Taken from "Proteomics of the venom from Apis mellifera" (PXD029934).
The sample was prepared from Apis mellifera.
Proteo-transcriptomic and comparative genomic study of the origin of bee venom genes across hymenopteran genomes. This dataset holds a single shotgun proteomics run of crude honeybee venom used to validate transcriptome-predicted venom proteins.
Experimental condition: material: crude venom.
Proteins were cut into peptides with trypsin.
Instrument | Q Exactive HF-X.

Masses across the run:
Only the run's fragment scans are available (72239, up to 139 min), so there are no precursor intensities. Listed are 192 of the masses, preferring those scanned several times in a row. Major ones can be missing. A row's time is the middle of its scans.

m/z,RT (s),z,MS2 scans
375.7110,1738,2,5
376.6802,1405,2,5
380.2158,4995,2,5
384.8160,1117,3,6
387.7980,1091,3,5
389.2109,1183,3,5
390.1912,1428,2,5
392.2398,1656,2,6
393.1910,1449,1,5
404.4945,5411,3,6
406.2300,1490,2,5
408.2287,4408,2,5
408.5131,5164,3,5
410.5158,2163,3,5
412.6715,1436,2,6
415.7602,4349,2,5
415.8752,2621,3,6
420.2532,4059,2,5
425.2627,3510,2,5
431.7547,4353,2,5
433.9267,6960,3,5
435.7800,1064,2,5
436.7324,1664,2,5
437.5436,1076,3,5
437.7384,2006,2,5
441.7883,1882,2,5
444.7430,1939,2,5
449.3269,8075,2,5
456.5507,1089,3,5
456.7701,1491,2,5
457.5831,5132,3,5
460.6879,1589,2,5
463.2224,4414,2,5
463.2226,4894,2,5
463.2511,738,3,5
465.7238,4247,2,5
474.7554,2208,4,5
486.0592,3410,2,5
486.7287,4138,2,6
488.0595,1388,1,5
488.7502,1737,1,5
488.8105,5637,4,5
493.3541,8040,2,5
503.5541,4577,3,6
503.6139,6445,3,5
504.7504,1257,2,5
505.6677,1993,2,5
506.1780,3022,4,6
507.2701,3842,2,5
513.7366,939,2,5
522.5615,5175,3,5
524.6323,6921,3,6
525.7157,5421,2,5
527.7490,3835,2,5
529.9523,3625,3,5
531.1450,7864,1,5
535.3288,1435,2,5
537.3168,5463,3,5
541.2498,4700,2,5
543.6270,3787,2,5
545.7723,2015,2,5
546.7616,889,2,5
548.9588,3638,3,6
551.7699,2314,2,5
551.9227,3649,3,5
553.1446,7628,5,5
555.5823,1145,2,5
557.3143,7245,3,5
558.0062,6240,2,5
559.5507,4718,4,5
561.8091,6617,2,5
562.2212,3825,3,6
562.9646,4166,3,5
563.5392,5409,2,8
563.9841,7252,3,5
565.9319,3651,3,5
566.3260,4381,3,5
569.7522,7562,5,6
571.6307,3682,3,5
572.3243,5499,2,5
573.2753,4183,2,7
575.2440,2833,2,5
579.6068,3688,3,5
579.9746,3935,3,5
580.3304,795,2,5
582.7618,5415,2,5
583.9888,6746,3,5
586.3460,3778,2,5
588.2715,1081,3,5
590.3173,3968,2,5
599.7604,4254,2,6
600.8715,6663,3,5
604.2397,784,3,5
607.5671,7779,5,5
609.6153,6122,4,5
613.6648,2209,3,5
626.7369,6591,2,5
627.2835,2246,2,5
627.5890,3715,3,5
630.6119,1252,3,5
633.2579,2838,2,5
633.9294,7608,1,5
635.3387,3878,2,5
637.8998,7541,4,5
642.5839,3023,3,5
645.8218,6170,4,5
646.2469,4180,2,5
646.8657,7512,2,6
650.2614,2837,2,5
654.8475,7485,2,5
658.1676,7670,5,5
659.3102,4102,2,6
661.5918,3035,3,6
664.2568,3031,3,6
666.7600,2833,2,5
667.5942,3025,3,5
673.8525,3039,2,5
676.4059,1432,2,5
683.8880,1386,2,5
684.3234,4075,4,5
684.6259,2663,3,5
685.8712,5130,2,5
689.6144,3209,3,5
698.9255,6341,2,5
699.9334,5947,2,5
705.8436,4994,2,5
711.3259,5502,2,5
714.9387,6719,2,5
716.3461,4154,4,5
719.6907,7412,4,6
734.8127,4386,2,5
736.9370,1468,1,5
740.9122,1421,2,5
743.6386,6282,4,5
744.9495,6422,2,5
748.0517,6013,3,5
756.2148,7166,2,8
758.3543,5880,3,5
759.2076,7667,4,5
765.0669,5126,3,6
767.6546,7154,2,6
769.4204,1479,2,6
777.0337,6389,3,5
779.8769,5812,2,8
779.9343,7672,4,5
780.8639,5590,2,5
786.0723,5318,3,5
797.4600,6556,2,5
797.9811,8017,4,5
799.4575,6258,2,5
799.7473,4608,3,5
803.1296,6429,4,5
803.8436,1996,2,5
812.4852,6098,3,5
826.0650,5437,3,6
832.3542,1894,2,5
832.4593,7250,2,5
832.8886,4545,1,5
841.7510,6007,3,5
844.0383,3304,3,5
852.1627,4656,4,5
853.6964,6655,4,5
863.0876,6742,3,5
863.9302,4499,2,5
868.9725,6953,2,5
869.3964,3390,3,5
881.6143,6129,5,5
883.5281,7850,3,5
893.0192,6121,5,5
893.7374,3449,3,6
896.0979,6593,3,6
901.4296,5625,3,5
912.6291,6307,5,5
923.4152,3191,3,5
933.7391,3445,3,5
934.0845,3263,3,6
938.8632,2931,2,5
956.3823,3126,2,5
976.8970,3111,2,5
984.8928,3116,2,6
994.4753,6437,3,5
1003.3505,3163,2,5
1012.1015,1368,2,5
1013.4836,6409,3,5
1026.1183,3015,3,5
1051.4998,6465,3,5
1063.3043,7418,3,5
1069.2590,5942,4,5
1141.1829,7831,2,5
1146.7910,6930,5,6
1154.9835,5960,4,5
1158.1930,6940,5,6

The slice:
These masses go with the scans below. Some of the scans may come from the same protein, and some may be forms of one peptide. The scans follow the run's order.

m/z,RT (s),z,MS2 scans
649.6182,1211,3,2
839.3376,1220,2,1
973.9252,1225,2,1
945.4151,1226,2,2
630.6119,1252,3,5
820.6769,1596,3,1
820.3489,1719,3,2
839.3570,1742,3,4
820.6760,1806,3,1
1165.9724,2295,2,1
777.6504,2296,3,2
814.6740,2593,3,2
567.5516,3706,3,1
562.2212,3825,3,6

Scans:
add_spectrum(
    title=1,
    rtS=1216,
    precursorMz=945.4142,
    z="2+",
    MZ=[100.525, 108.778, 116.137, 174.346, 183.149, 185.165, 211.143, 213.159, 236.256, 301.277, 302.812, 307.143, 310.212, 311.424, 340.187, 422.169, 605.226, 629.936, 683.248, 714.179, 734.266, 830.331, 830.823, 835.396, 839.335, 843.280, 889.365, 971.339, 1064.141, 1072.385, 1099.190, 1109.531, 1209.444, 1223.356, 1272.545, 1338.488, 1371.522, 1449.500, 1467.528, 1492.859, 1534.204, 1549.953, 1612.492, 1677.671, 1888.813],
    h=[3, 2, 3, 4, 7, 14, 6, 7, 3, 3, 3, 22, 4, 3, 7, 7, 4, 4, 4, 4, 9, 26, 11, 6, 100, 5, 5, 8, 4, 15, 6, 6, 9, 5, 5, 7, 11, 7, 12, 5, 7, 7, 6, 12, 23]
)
Annotated peaks: 307.143 y2, 422.169 y3, 683.248 y5, 843.280 y6, 971.339 y7, 1072.385 y8, 1209.444 y9, 605.226 y9^2+, 1338.488 y10, 1467.528 y11, 734.266 y11^2+, 1677.671 y13, 839.335 y13^2+, 213.159 b2, 310.212 b3, 830.331 y13-H2O^2+, 830.823 y13-NH3^2+, 185.165 a2, 183.149 int. PI-CO, 211.143 int. PI, 340.187 int. PIE
ID: IVPIEEHTQC[+57.0215]TC[+57.0215]DC[+57.0215]K, 0.99

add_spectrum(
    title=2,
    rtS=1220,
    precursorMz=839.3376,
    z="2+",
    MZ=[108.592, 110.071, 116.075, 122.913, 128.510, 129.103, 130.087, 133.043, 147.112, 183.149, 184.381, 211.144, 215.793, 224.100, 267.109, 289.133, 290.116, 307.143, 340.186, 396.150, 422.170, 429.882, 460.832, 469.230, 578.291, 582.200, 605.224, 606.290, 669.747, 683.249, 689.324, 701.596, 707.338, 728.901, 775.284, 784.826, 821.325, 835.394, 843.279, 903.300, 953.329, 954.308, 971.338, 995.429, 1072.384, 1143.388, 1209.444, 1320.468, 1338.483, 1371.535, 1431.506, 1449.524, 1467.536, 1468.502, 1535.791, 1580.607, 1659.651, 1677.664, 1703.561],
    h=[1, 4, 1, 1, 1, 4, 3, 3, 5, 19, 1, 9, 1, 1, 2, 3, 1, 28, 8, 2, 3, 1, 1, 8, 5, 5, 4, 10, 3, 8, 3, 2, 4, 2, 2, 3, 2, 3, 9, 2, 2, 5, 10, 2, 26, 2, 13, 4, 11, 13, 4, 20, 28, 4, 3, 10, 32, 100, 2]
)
Against scan 1, this peptide measures about 212.15 Da lighter. The peaks in common include that scan's y5, y6, y7, y8, y9, y9^2+, y10 and y11.
Annotated peaks: 147.112 y1, 307.143 y2, 422.170 y3, 582.200 y4, 683.249 y5, 843.279 y6, 971.338 y7, 1072.384 y8, 1209.444 y9, 605.224 y9^2+, 1338.483 y10, 669.747 y10^2+, 1467.536 y11, 1580.607 y12, 211.144 b2, 340.186 b3, 469.230 b4, 606.290 b5, 707.338 b6, 835.394 b7, 995.429 b8, 1371.535 b11, 129.103 y1-H2O, 130.087 y1-NH3, 289.133 y2-H2O, 290.116 y2-NH3, 953.329 y7-H2O, 954.308 y7-NH3, 1320.468 y10-H2O, 1449.524 y11-H2O, 689.324 b6-H2O, 183.149 a2, 578.291 a5, 1677.664 prec, 267.109 int. EH, 396.150 int. EEH, 110.071 Imm-H, 133.043 Imm-C(cam)
ID: PIEEHTQC[+57.0215]TC[+57.0215]DC[+57.0215]K, 0.99

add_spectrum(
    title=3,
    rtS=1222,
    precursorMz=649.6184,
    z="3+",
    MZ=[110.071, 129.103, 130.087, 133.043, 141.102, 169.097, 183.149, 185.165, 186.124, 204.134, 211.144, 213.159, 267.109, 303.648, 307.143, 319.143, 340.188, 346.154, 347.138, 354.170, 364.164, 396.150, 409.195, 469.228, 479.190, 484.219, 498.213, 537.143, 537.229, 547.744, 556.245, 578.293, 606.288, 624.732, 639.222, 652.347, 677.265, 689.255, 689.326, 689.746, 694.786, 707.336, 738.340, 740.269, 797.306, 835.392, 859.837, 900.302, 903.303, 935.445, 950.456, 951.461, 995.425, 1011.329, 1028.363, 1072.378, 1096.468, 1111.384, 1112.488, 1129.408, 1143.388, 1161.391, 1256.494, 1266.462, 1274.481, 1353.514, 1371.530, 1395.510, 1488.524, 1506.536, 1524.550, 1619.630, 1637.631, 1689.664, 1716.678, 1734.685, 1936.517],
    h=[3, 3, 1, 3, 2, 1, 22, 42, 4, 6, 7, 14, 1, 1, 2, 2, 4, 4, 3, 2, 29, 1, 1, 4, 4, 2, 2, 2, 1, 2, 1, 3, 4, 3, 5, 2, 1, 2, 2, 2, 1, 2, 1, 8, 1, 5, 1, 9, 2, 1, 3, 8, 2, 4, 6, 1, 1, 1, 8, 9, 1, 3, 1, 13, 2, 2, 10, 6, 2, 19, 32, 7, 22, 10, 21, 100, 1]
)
Compared with scan 1, this peptide measures about 57.02 Da heavier. The peaks in common include scan 1's b2. Shifted by that mass: that scan's y2 to 364.164, y3 to 479.190, y5 to 740.269, y6 to 900.302, y7 to 1028.363.
Annotated peaks: 204.134 y1, 364.164 y2, 479.190 y3, 639.222 y4, 740.269 y5, 900.302 y6, 1028.363 y7, 1129.408 y8, 1266.462 y9, 1395.510 y10, 1524.550 y11, 1637.631 y12, 1734.685 y13, 213.159 b2, 186.124 y1-H2O, 346.154 y2-H2O, 347.138 y2-NH3, 1011.329 y7-NH3, 1111.384 y8-H2O, 624.732 y9-H2O^2+, 689.255 y10-H2O^2+, 689.746 y10-NH3^2+, 1506.536 y11-H2O, 1619.630 y12-H2O, 1716.678 y13-H2O, 185.165 a2, 183.149 int. PI-CO, 211.144 int. PI, 267.109 int. EH, 340.188 int. PIE, 396.150 int. EEH, 469.228 int. PIEE, 537.143 int. C[+57.0215]TC[+57.0215]D, 606.288 int. PIEEH, 707.336 int. PIEEHT, 110.071 Imm-H, 133.043 Imm-C(cam)
ID: IVPIEEHTQC[+57.0215]TC[+57.0215]DC[+57.0215]K[+57.0215], 0.75; or other, 0.25

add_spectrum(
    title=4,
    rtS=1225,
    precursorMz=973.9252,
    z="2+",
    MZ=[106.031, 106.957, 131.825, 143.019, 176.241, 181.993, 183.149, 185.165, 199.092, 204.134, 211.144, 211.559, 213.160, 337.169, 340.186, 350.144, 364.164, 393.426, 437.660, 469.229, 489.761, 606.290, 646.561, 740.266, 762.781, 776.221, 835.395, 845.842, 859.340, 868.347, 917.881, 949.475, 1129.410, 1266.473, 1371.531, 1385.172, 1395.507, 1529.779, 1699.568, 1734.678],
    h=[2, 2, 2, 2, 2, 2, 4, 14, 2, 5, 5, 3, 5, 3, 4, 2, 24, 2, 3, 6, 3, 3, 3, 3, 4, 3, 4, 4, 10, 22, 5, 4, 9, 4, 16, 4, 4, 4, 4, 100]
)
Annotated peaks: nothing assigned
ID: unassigned

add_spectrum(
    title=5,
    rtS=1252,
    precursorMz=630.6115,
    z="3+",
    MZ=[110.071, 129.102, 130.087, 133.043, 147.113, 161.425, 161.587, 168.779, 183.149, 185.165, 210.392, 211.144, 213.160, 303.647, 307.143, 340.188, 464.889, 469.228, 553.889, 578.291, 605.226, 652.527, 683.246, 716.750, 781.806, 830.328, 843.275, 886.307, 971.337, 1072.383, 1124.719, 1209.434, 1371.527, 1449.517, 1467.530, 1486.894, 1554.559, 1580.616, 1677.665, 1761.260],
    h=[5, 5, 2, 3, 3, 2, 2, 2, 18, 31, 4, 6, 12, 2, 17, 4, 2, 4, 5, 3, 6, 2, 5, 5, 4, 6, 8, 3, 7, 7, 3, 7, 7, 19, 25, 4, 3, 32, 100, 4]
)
Same neutral mass as scan 1, at another charge. The peaks in common include that scan's y5, y6, y7, y8, y9, y9^2+, y11 and y13.
Annotated peaks: 147.113 y1, 307.143 y2, 683.246 y5, 843.275 y6, 971.337 y7, 1072.383 y8, 1209.434 y9, 605.226 y9^2+, 1467.530 y11, 1580.616 y12, 1677.665 y13, 213.160 b2, 129.102 y1-H2O, 130.087 y1-NH3, 1449.517 y11-H2O, 781.806 y12-H2O^2+, 830.328 y13-H2O^2+, 185.165 a2, 183.149 int. PI-CO, 211.144 int. PI, 340.188 int. PIE, 469.228 int. PIEE, 110.071 Imm-H, 133.043 Imm-C(cam)
ID: IVPIEEHTQC[+57.0215]TC[+57.0215]DC[+57.0215]K, 0.99

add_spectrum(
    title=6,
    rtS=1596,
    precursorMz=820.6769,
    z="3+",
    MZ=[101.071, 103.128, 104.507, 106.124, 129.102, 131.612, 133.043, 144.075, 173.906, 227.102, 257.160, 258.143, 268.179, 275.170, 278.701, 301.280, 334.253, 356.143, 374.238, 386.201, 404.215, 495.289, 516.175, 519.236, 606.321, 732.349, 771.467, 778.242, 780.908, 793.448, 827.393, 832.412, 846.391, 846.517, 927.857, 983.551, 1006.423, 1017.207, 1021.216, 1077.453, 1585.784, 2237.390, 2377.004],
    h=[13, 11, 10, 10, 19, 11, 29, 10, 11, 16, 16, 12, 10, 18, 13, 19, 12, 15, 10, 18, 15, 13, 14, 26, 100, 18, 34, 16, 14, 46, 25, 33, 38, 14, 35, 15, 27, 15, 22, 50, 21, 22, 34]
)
Annotated peaks: 275.170 y2, 404.215 y3, 519.236 y4, 732.349 y6, 846.391 y7, 1006.423 y8, 1077.453 y9, 257.160 b2, 606.321 b5, 832.412 b7, 129.102 y1-H2O, 258.143 y2-NH3, 386.201 y3-H2O, 227.102 int. PE, 356.143 int. PEE, 516.175 int. PEEC[+57.0215], 101.071 Imm-Q, 133.043 Imm-C(cam)
ID: KQSYVPEEC[+57.0215]TC[+57.0215]AC[+57.0215]NNVDEQK selected as M+1, 0.90

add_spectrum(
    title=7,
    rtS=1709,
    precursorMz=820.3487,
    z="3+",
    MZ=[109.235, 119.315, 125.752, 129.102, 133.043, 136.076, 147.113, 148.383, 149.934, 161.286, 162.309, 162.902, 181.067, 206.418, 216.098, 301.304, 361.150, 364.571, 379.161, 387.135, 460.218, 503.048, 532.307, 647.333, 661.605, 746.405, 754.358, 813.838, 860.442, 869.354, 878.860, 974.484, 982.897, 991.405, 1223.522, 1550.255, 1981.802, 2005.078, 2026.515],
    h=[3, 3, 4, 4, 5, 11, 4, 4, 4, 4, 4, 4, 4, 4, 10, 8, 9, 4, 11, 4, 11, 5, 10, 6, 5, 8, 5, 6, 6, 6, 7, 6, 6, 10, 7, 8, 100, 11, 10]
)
Annotated peaks: 147.113 y1, 532.307 y4, 647.333 y5, 746.405 y6, 860.442 y7, 974.484 y8, 813.838 y13^2+, 1981.802 y16, 991.405 y16^2+, 216.098 b2, 379.161 b3, 129.102 y1-H2O, 869.354 y14-H2O^2+, 982.897 y16-NH3^2+, 361.150 b3-H2O, 460.218 b4-H2O, 133.043 Imm-C(cam), 136.076 Imm-Y
ID: QSYVPEEC[+57.0215]TC[+57.0215]AC[+57.0215]NNVDEQKK, 0.99

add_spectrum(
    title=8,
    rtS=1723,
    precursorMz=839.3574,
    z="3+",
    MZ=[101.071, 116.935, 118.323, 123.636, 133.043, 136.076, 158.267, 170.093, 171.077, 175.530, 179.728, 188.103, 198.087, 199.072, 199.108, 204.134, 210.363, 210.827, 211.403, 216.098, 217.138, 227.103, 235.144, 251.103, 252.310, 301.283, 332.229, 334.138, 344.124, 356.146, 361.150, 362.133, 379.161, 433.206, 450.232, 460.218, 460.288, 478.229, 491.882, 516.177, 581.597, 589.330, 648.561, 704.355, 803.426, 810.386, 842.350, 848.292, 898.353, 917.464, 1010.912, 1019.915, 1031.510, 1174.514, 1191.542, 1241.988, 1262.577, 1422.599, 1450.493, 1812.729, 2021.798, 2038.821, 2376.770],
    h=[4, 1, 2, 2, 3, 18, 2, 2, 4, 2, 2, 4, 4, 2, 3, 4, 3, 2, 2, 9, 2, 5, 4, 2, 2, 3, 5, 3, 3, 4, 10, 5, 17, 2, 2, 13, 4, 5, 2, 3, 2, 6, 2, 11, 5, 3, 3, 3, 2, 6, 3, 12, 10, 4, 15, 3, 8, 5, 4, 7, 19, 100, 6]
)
Annotated peaks: 204.134 y1, 332.229 y2, 460.288 y3, 589.330 y4, 704.355 y5, 803.426 y6, 917.464 y7, 1031.510 y8, 1191.542 y9, 1262.577 y10, 1422.599 y11, 842.350 y13^2+, 2038.821 y16, 1019.915 y16^2+, 216.098 b2, 379.161 b3, 478.229 b4, 450.232 y7-H2O^2+, 1174.514 y9-NH3, 898.353 y14-NH3^2+, 2021.798 y16-NH3, 1010.912 y16-H2O^2+, 198.087 b2-H2O, 199.072 b2-NH3, 361.150 b3-H2O, 362.133 b3-NH3, 460.218 b4-H2O, 101.071 a1, 188.103 a2, 199.108 int. PE-CO, 227.103 int. PE, 251.103 int. SY, 356.146 int. PEE, 516.177 int. PEEC[+57.0215], 133.043 Imm-C(cam), 136.076 Imm-Y
ID: QSYVPEEC[+57.0215]TC[+57.0215]AC[+57.0215]NNVDEQKK[+57.0215], 0.45; or QSYVPEEC[+57.0215]TC[+57.0215]AC[+57.0215]NNVDEQK[+57.0215]K, 0.25; or other, 0.30
Same sequence; the site is what is uncertain.

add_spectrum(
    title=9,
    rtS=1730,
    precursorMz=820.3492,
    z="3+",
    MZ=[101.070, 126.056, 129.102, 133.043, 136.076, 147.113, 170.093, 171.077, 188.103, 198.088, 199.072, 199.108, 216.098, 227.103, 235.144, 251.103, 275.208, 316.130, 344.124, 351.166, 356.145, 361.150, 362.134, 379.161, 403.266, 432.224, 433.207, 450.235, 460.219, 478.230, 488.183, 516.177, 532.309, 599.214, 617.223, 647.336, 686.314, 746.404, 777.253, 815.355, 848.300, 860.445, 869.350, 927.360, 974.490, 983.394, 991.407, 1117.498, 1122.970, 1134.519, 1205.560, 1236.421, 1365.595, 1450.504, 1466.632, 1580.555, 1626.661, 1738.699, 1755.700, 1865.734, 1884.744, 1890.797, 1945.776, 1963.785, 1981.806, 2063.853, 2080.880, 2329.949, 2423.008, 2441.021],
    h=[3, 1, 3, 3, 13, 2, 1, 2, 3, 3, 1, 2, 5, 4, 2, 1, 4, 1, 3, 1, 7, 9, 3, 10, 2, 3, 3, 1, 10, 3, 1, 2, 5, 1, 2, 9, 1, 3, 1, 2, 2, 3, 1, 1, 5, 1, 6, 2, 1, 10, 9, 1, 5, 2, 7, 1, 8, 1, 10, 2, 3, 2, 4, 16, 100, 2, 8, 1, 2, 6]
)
The same precursor as scan 7 and at about the same time. Shared peaks include scan 7's y1, y4, y5, y6, y7, y8, y16 and y16^2+.
Annotated peaks: 147.113 y1, 275.208 y2, 403.266 y3, 532.309 y4, 647.336 y5, 746.404 y6, 860.445 y7, 974.490 y8, 1134.519 y9, 1205.560 y10, 1365.595 y11, 1466.632 y12, 1626.661 y13, 1755.700 y14, 1884.744 y15, 1981.806 y16, 991.407 y16^2+, 2080.880 y17, 216.098 b2, 379.161 b3, 478.230 b4, 129.102 y1-H2O, 1117.498 y9-NH3, 1738.699 y14-NH3, 869.350 y14-H2O^2+, 1963.785 y16-H2O, 2063.853 y17-NH3, 198.088 b2-H2O, 199.072 b2-NH3, 361.150 b3-H2O, 362.134 b3-NH3, 460.219 b4-H2O, 686.314 b6-H2O, 815.355 b7-H2O, 101.070 a1, 188.103 a2, 351.166 a3, 450.235 a4, 199.108 int. PE-CO, 227.103 int. PE, 251.103 int. SY, 356.145 int. PEE, 516.177 int. PEEC[+57.0215], 617.223 int. PEEC[+57.0215]T, 777.253 int. PEEC[+57.0215]TC[+57.0215], 133.043 Imm-C(cam), 136.076 Imm-Y
ID: QSYVPEEC[+57.0215]TC[+57.0215]AC[+57.0215]NNVDEQKK, 0.99

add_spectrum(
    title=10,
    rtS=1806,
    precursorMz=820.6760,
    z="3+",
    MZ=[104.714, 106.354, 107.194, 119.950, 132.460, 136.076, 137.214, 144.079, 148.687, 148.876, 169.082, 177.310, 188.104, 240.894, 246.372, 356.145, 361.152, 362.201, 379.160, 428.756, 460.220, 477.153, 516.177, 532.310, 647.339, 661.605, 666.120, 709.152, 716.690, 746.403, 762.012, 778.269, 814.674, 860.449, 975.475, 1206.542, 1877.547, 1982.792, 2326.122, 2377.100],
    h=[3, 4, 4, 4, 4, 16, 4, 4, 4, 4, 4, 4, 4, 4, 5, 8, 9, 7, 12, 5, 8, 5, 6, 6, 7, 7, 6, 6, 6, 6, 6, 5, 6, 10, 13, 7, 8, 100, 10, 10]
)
Relative to scan 9, the neutral mass is about 0.98 Da heavier. The peaks in common include scan 9's b3, y4, y5, y6 and y7. Moved by the same mass: scan 9's y8 to 975.475, y10 to 1206.542, y16 to 1982.792.
Annotated peaks: 532.310 y4, 647.339 y5, 746.403 y6, 860.449 y7, 975.475 y8, 1206.542 y10, 1982.792 y16, 379.160 b3, 361.152 b3-H2O, 460.220 b4-H2O, 188.104 a2, 814.674 prec-H2O^3+, 356.145 int. PEE, 516.177 int. PEEC[+57.0215], 136.076 Imm-Y
ID: QSYVPEEC[+57.0215]TC[+57.0215]AC[+57.0215]N[+0.9840]NVDEQKK, 0.85; or other, 0.15

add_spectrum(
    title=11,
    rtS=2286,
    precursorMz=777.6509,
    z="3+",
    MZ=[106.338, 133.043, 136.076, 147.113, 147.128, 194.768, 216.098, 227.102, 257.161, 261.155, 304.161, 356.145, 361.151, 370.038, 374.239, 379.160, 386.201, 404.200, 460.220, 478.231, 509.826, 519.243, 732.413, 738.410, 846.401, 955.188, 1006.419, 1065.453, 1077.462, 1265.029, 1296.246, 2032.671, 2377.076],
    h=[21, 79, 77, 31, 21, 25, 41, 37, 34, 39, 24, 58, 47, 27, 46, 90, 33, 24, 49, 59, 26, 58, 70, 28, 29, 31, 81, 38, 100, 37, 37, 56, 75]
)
Against scan 7, this peptide measures about 128.09 Da lighter. Shared peaks include scan 7's b2, b3 and y1. Shifted by that mass: scan 7's y5 to 519.243 (y4 here), y8 to 846.401 (y7 here).
Annotated peaks: 147.113 y1, 519.243 y4, 846.401 y7, 1006.419 y8, 1077.462 y9, 216.098 b2, 379.160 b3, 478.231 b4, 257.161 y2-H2O, 386.201 y3-H2O, 361.151 b3-H2O, 460.220 b4-H2O, 227.102 int. PE, 356.145 int. PEE, 133.043 Imm-C(cam), 136.076 Imm-Y
ID: QSYVPEEC[+57.0215]TC[+57.0215]AC[+57.0215]NNVDEQK, 0.90

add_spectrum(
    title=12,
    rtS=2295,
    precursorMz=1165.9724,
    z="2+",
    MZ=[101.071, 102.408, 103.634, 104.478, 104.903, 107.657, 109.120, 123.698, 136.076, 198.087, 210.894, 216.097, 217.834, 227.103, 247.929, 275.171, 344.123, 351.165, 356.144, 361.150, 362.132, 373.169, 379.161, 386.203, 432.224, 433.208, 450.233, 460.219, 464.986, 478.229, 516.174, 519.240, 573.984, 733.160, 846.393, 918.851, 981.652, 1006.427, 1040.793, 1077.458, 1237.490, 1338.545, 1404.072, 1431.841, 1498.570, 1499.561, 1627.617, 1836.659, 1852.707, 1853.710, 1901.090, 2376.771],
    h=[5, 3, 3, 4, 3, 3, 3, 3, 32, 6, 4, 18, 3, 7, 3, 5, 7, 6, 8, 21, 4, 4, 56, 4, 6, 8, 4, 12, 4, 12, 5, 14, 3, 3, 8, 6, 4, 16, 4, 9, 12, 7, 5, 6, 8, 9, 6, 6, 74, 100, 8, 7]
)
Same neutral mass as scan 11, in a different charge state and at about the same time. Recurring here: that scan's b2, b3, b4, y4, y7, y8 and y9.
Annotated peaks: 275.171 y2, 519.240 y4, 846.393 y7, 1006.427 y8, 1077.458 y9, 1237.490 y10, 1338.545 y11, 1498.570 y12, 1627.617 y13, 1853.710 y15, 216.097 b2, 379.161 b3, 478.229 b4, 386.203 y3-H2O, 918.851 y15-NH3^2+, 198.087 b2-H2O, 361.150 b3-H2O, 362.132 b3-NH3, 460.219 b4-H2O, 101.071 a1, 351.165 a3, 450.233 a4, 227.103 int. PE, 356.144 int. PEE, 516.174 int. PEEC[+57.0215], 136.076 Imm-Y, 1499.561 y12 isotope
ID: QSYVPEEC[+57.0215]TC[+57.0215]AC[+57.0215]NNVDEQK, 0.99

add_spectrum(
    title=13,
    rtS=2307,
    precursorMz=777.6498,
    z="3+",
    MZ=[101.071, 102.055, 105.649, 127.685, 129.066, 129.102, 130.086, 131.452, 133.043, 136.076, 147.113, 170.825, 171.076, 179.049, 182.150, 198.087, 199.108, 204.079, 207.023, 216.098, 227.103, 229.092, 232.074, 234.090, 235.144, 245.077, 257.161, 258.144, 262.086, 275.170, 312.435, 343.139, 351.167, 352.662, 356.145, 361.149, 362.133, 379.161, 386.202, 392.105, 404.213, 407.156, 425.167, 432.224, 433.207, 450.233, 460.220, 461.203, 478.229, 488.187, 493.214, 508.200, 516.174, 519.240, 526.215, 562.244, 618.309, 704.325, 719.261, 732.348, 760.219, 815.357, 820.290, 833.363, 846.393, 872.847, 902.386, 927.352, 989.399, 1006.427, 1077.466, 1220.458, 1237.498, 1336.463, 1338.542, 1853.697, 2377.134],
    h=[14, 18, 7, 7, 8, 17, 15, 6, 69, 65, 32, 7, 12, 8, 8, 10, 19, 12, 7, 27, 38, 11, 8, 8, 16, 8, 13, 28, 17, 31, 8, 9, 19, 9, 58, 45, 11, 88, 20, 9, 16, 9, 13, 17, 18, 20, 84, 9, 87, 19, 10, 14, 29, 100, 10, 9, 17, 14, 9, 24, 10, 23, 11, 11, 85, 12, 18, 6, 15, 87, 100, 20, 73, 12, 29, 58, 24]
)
Same neutral mass as scan 12, in a different charge state and at about the same time. The peaks in common include that scan's y2, y4, y7, y8, y9, y10, y11 and y15.
Annotated peaks: 147.113 y1, 275.170 y2, 404.213 y3, 519.240 y4, 618.309 y5, 732.348 y6, 846.393 y7, 1006.427 y8, 1077.466 y9, 1237.498 y10, 1338.542 y11, 1853.697 y15, 927.352 y15^2+, 216.098 b2, 379.161 b3, 478.229 b4, 704.325 b6, 833.363 b7, 129.102 y1-H2O, 130.086 y1-NH3, 257.161 y2-H2O, 258.144 y2-NH3, 386.202 y3-H2O, 989.399 y8-NH3, 1220.458 y10-NH3, 198.087 b2-H2O, 361.149 b3-H2O, 362.133 b3-NH3, 460.220 b4-H2O, 461.203 b4-NH3, 815.357 b7-H2O, 101.071 a1, 351.167 a3, 450.233 a4, 199.108 int. PE-CO, 204.079 int. C[+57.0215]A-CO, 227.103 int. PE, 229.092 int. NN, 232.074 int. C[+57.0215]A, 234.090 int. C[+57.0215]T-CO, 245.077 int. DE, 262.086 int. C[+57.0215]T, 356.145 int. PEE, 392.105 int. C[+57.0215]AC[+57.0215], 516.174 int. PEEC[+57.0215], 102.055 Imm-E, 133.043 Imm-C(cam), 136.076 Imm-Y
ID: QSYVPEEC[+57.0215]TC[+57.0215]AC[+57.0215]NNVDEQK, 0.99

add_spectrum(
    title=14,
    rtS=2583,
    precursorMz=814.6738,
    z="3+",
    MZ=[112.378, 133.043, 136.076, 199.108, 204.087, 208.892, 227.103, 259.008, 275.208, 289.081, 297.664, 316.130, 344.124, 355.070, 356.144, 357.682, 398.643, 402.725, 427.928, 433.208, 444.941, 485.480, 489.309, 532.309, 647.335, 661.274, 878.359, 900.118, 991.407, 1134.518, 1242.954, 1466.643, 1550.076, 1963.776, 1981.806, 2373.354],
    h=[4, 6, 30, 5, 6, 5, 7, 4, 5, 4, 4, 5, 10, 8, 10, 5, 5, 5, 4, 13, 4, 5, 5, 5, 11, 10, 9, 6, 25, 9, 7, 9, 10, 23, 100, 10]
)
Against scan 7, this peptide measures about 17.02 Da lighter. Recurring here: scan 7's y4, y5, y16 and y16^2+.
Annotated peaks: 275.208 y2, 532.309 y4, 647.335 y5, 1134.518 y9, 1466.643 y12, 878.359 y14^2+, 1981.806 y16, 991.407 y16^2+, 344.124 b3-H2O, 199.108 int. PE-CO, 227.103 int. PE, 356.144 int. PEE, 133.043 Imm-C(cam), 136.076 Imm-Y
ID: [-17.0265]-QSYVPEEC[+57.0215]TC[+57.0215]AC[+57.0215]NNVDEQKK, 0.90

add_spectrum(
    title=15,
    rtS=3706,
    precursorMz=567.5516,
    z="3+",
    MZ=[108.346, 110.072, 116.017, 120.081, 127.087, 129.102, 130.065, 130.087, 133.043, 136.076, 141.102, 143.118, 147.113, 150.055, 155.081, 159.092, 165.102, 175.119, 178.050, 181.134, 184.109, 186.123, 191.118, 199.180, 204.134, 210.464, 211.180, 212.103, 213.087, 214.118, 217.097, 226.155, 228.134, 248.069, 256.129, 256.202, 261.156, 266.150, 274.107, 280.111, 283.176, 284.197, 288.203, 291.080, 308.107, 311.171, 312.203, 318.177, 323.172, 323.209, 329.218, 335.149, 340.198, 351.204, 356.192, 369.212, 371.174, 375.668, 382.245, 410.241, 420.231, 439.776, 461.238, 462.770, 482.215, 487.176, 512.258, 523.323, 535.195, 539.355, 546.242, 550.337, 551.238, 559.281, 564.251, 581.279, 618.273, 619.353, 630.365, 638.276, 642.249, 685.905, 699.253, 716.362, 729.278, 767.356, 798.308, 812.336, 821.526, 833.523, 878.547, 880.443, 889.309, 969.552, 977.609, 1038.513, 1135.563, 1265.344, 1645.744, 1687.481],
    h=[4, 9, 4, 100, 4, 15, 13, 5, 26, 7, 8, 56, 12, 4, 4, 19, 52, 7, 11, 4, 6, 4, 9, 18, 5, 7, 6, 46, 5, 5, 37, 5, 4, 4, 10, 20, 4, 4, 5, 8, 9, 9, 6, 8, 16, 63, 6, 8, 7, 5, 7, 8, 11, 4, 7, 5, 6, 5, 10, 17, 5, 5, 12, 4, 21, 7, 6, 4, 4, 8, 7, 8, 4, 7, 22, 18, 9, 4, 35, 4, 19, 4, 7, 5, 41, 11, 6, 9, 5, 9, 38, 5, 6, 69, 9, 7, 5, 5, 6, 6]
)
Annotated peaks: 175.119 y1, 335.149 y2, 482.215 y3, 642.249 y4, 729.278 y5, 889.309 y6, 487.176 b3, 699.253 b5, 812.336 b6, 110.072 Imm-H, 120.081 Imm-F, 133.043 Imm-C(cam), 159.092 Imm-W
ID: MW[+31.9898]HPDLC[+57.0215]SC[+57.0215]FC[+57.0215]R, 0.70; or M[+31.9898]WHPDLC[+57.0215]SC[+57.0215]FC[+57.0215]R, 0.05; or other, 0.25
Same sequence; the site is what is uncertain.

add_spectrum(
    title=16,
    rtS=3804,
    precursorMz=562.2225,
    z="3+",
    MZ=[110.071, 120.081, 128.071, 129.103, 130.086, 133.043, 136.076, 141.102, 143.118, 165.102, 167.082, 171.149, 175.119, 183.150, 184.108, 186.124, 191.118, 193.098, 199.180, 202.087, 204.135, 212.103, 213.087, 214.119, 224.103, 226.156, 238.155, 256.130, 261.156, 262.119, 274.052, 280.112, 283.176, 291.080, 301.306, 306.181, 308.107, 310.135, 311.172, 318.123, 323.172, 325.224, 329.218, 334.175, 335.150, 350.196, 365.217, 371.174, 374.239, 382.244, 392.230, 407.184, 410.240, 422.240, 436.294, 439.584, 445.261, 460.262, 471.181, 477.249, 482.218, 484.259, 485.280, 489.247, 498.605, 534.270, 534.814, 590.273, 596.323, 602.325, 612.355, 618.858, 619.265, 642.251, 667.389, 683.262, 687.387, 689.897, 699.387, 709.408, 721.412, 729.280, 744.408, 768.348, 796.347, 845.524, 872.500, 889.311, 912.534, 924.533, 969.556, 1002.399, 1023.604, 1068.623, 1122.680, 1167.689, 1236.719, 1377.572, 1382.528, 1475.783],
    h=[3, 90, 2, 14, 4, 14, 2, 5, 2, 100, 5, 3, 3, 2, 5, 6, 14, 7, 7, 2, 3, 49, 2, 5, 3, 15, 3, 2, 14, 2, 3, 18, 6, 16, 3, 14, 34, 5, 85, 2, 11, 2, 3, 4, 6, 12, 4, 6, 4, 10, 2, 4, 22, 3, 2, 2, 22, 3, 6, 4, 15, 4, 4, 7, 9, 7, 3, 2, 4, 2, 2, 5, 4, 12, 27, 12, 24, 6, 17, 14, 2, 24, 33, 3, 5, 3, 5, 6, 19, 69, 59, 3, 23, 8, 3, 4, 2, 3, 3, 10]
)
Annotated peaks: 175.119 y1, 335.150 y2, 482.218 y3, 642.251 y4, 729.280 y5, 889.311 y6, 1002.399 y7, 471.181 b3, 683.262 b5, 796.347 b6, 318.123 y2-NH3, 768.348 a6, 110.071 Imm-H, 120.081 Imm-F, 133.043 Imm-C(cam)
ID: MW[+15.9949]HPDLC[+57.0215]SC[+57.0215]FC[+57.0215]R, 0.45; or M[+15.9949]WHPDLC[+57.0215]SC[+57.0215]FC[+57.0215]R, 0.25; or other, 0.30
Same sequence; the site is what is uncertain.

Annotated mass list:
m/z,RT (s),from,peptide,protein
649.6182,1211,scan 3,IVPIEEHTQC[+57.0215]TC[+57.0215]DC[+57.0215]K[+57.0215] (uncertain),"Uncharacterized protein LOC408666 (A0A7M7M3X6), if the peptide is right"
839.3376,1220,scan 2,PIEEHTQC[+57.0215]TC[+57.0215]DC[+57.0215]K,Uncharacterized protein LOC408666 (A0A7M7M3X6)
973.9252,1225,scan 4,unlabelled,-
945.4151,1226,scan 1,IVPIEEHTQC[+57.0215]TC[+57.0215]DC[+57.0215]K,Uncharacterized protein LOC408666 (A0A7M7M3X6)
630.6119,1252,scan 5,IVPIEEHTQC[+57.0215]TC[+57.0215]DC[+57.0215]K,Uncharacterized protein LOC408666 (A0A7M7M3X6)
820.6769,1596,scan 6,KQSYVPEEC[+57.0215]TC[+57.0215]AC[+57.0215]NNVDEQK selected as M+1,Uncharacterized protein LOC408666 (A0A7M7M3X6)
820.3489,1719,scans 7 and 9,QSYVPEEC[+57.0215]TC[+57.0215]AC[+57.0215]NNVDEQKK,Uncharacterized protein LOC408666 (A0A7M7M3X6)
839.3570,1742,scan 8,QSYVPEEC[+57.0215]TC[+57.0215]AC[+57.0215]NNVDEQKK[+57.0215] (only a guess),"Uncharacterized protein LOC408666 (A0A7M7M3X6), if the peptide is right"
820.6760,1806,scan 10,QSYVPEEC[+57.0215]TC[+57.0215]AC[+57.0215]N[+0.9840]NVDEQKK,Uncharacterized protein LOC408666 (A0A7M7M3X6)
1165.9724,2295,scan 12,QSYVPEEC[+57.0215]TC[+57.0215]AC[+57.0215]NNVDEQK,Uncharacterized protein LOC408666 (A0A7M7M3X6)
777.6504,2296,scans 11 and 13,QSYVPEEC[+57.0215]TC[+57.0215]AC[+57.0215]NNVDEQK,Uncharacterized protein LOC408666 (A0A7M7M3X6)
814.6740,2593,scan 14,[-17.0265]-QSYVPEEC[+57.0215]TC[+57.0215]AC[+57.0215]NNVDEQKK,Uncharacterized protein LOC408666 (A0A7M7M3X6)
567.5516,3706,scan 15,MW[+31.9898]HPDLC[+57.0215]SC[+57.0215]FC[+57.0215]R (uncertain),"Uncharacterized protein LOC408666 (A0A7M7M3X6), if the peptide is right"
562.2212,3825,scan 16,MW[+15.9949]HPDLC[+57.0215]SC[+57.0215]FC[+57.0215]R (only a guess),"Uncharacterized protein LOC408666 (A0A7M7M3X6), if the peptide is right"

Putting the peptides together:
- Scans 1, 2, 5, 6, 7, 9, 10, 11, 12, 13 and 14: 5 peptides of Uncharacterized protein LOC408666 (408666, A0A7M7M3X6). These scans cover residues 188-202 and 211-231 of its 318 residues. Scans 3, 8, 15 and 16 may belong here too.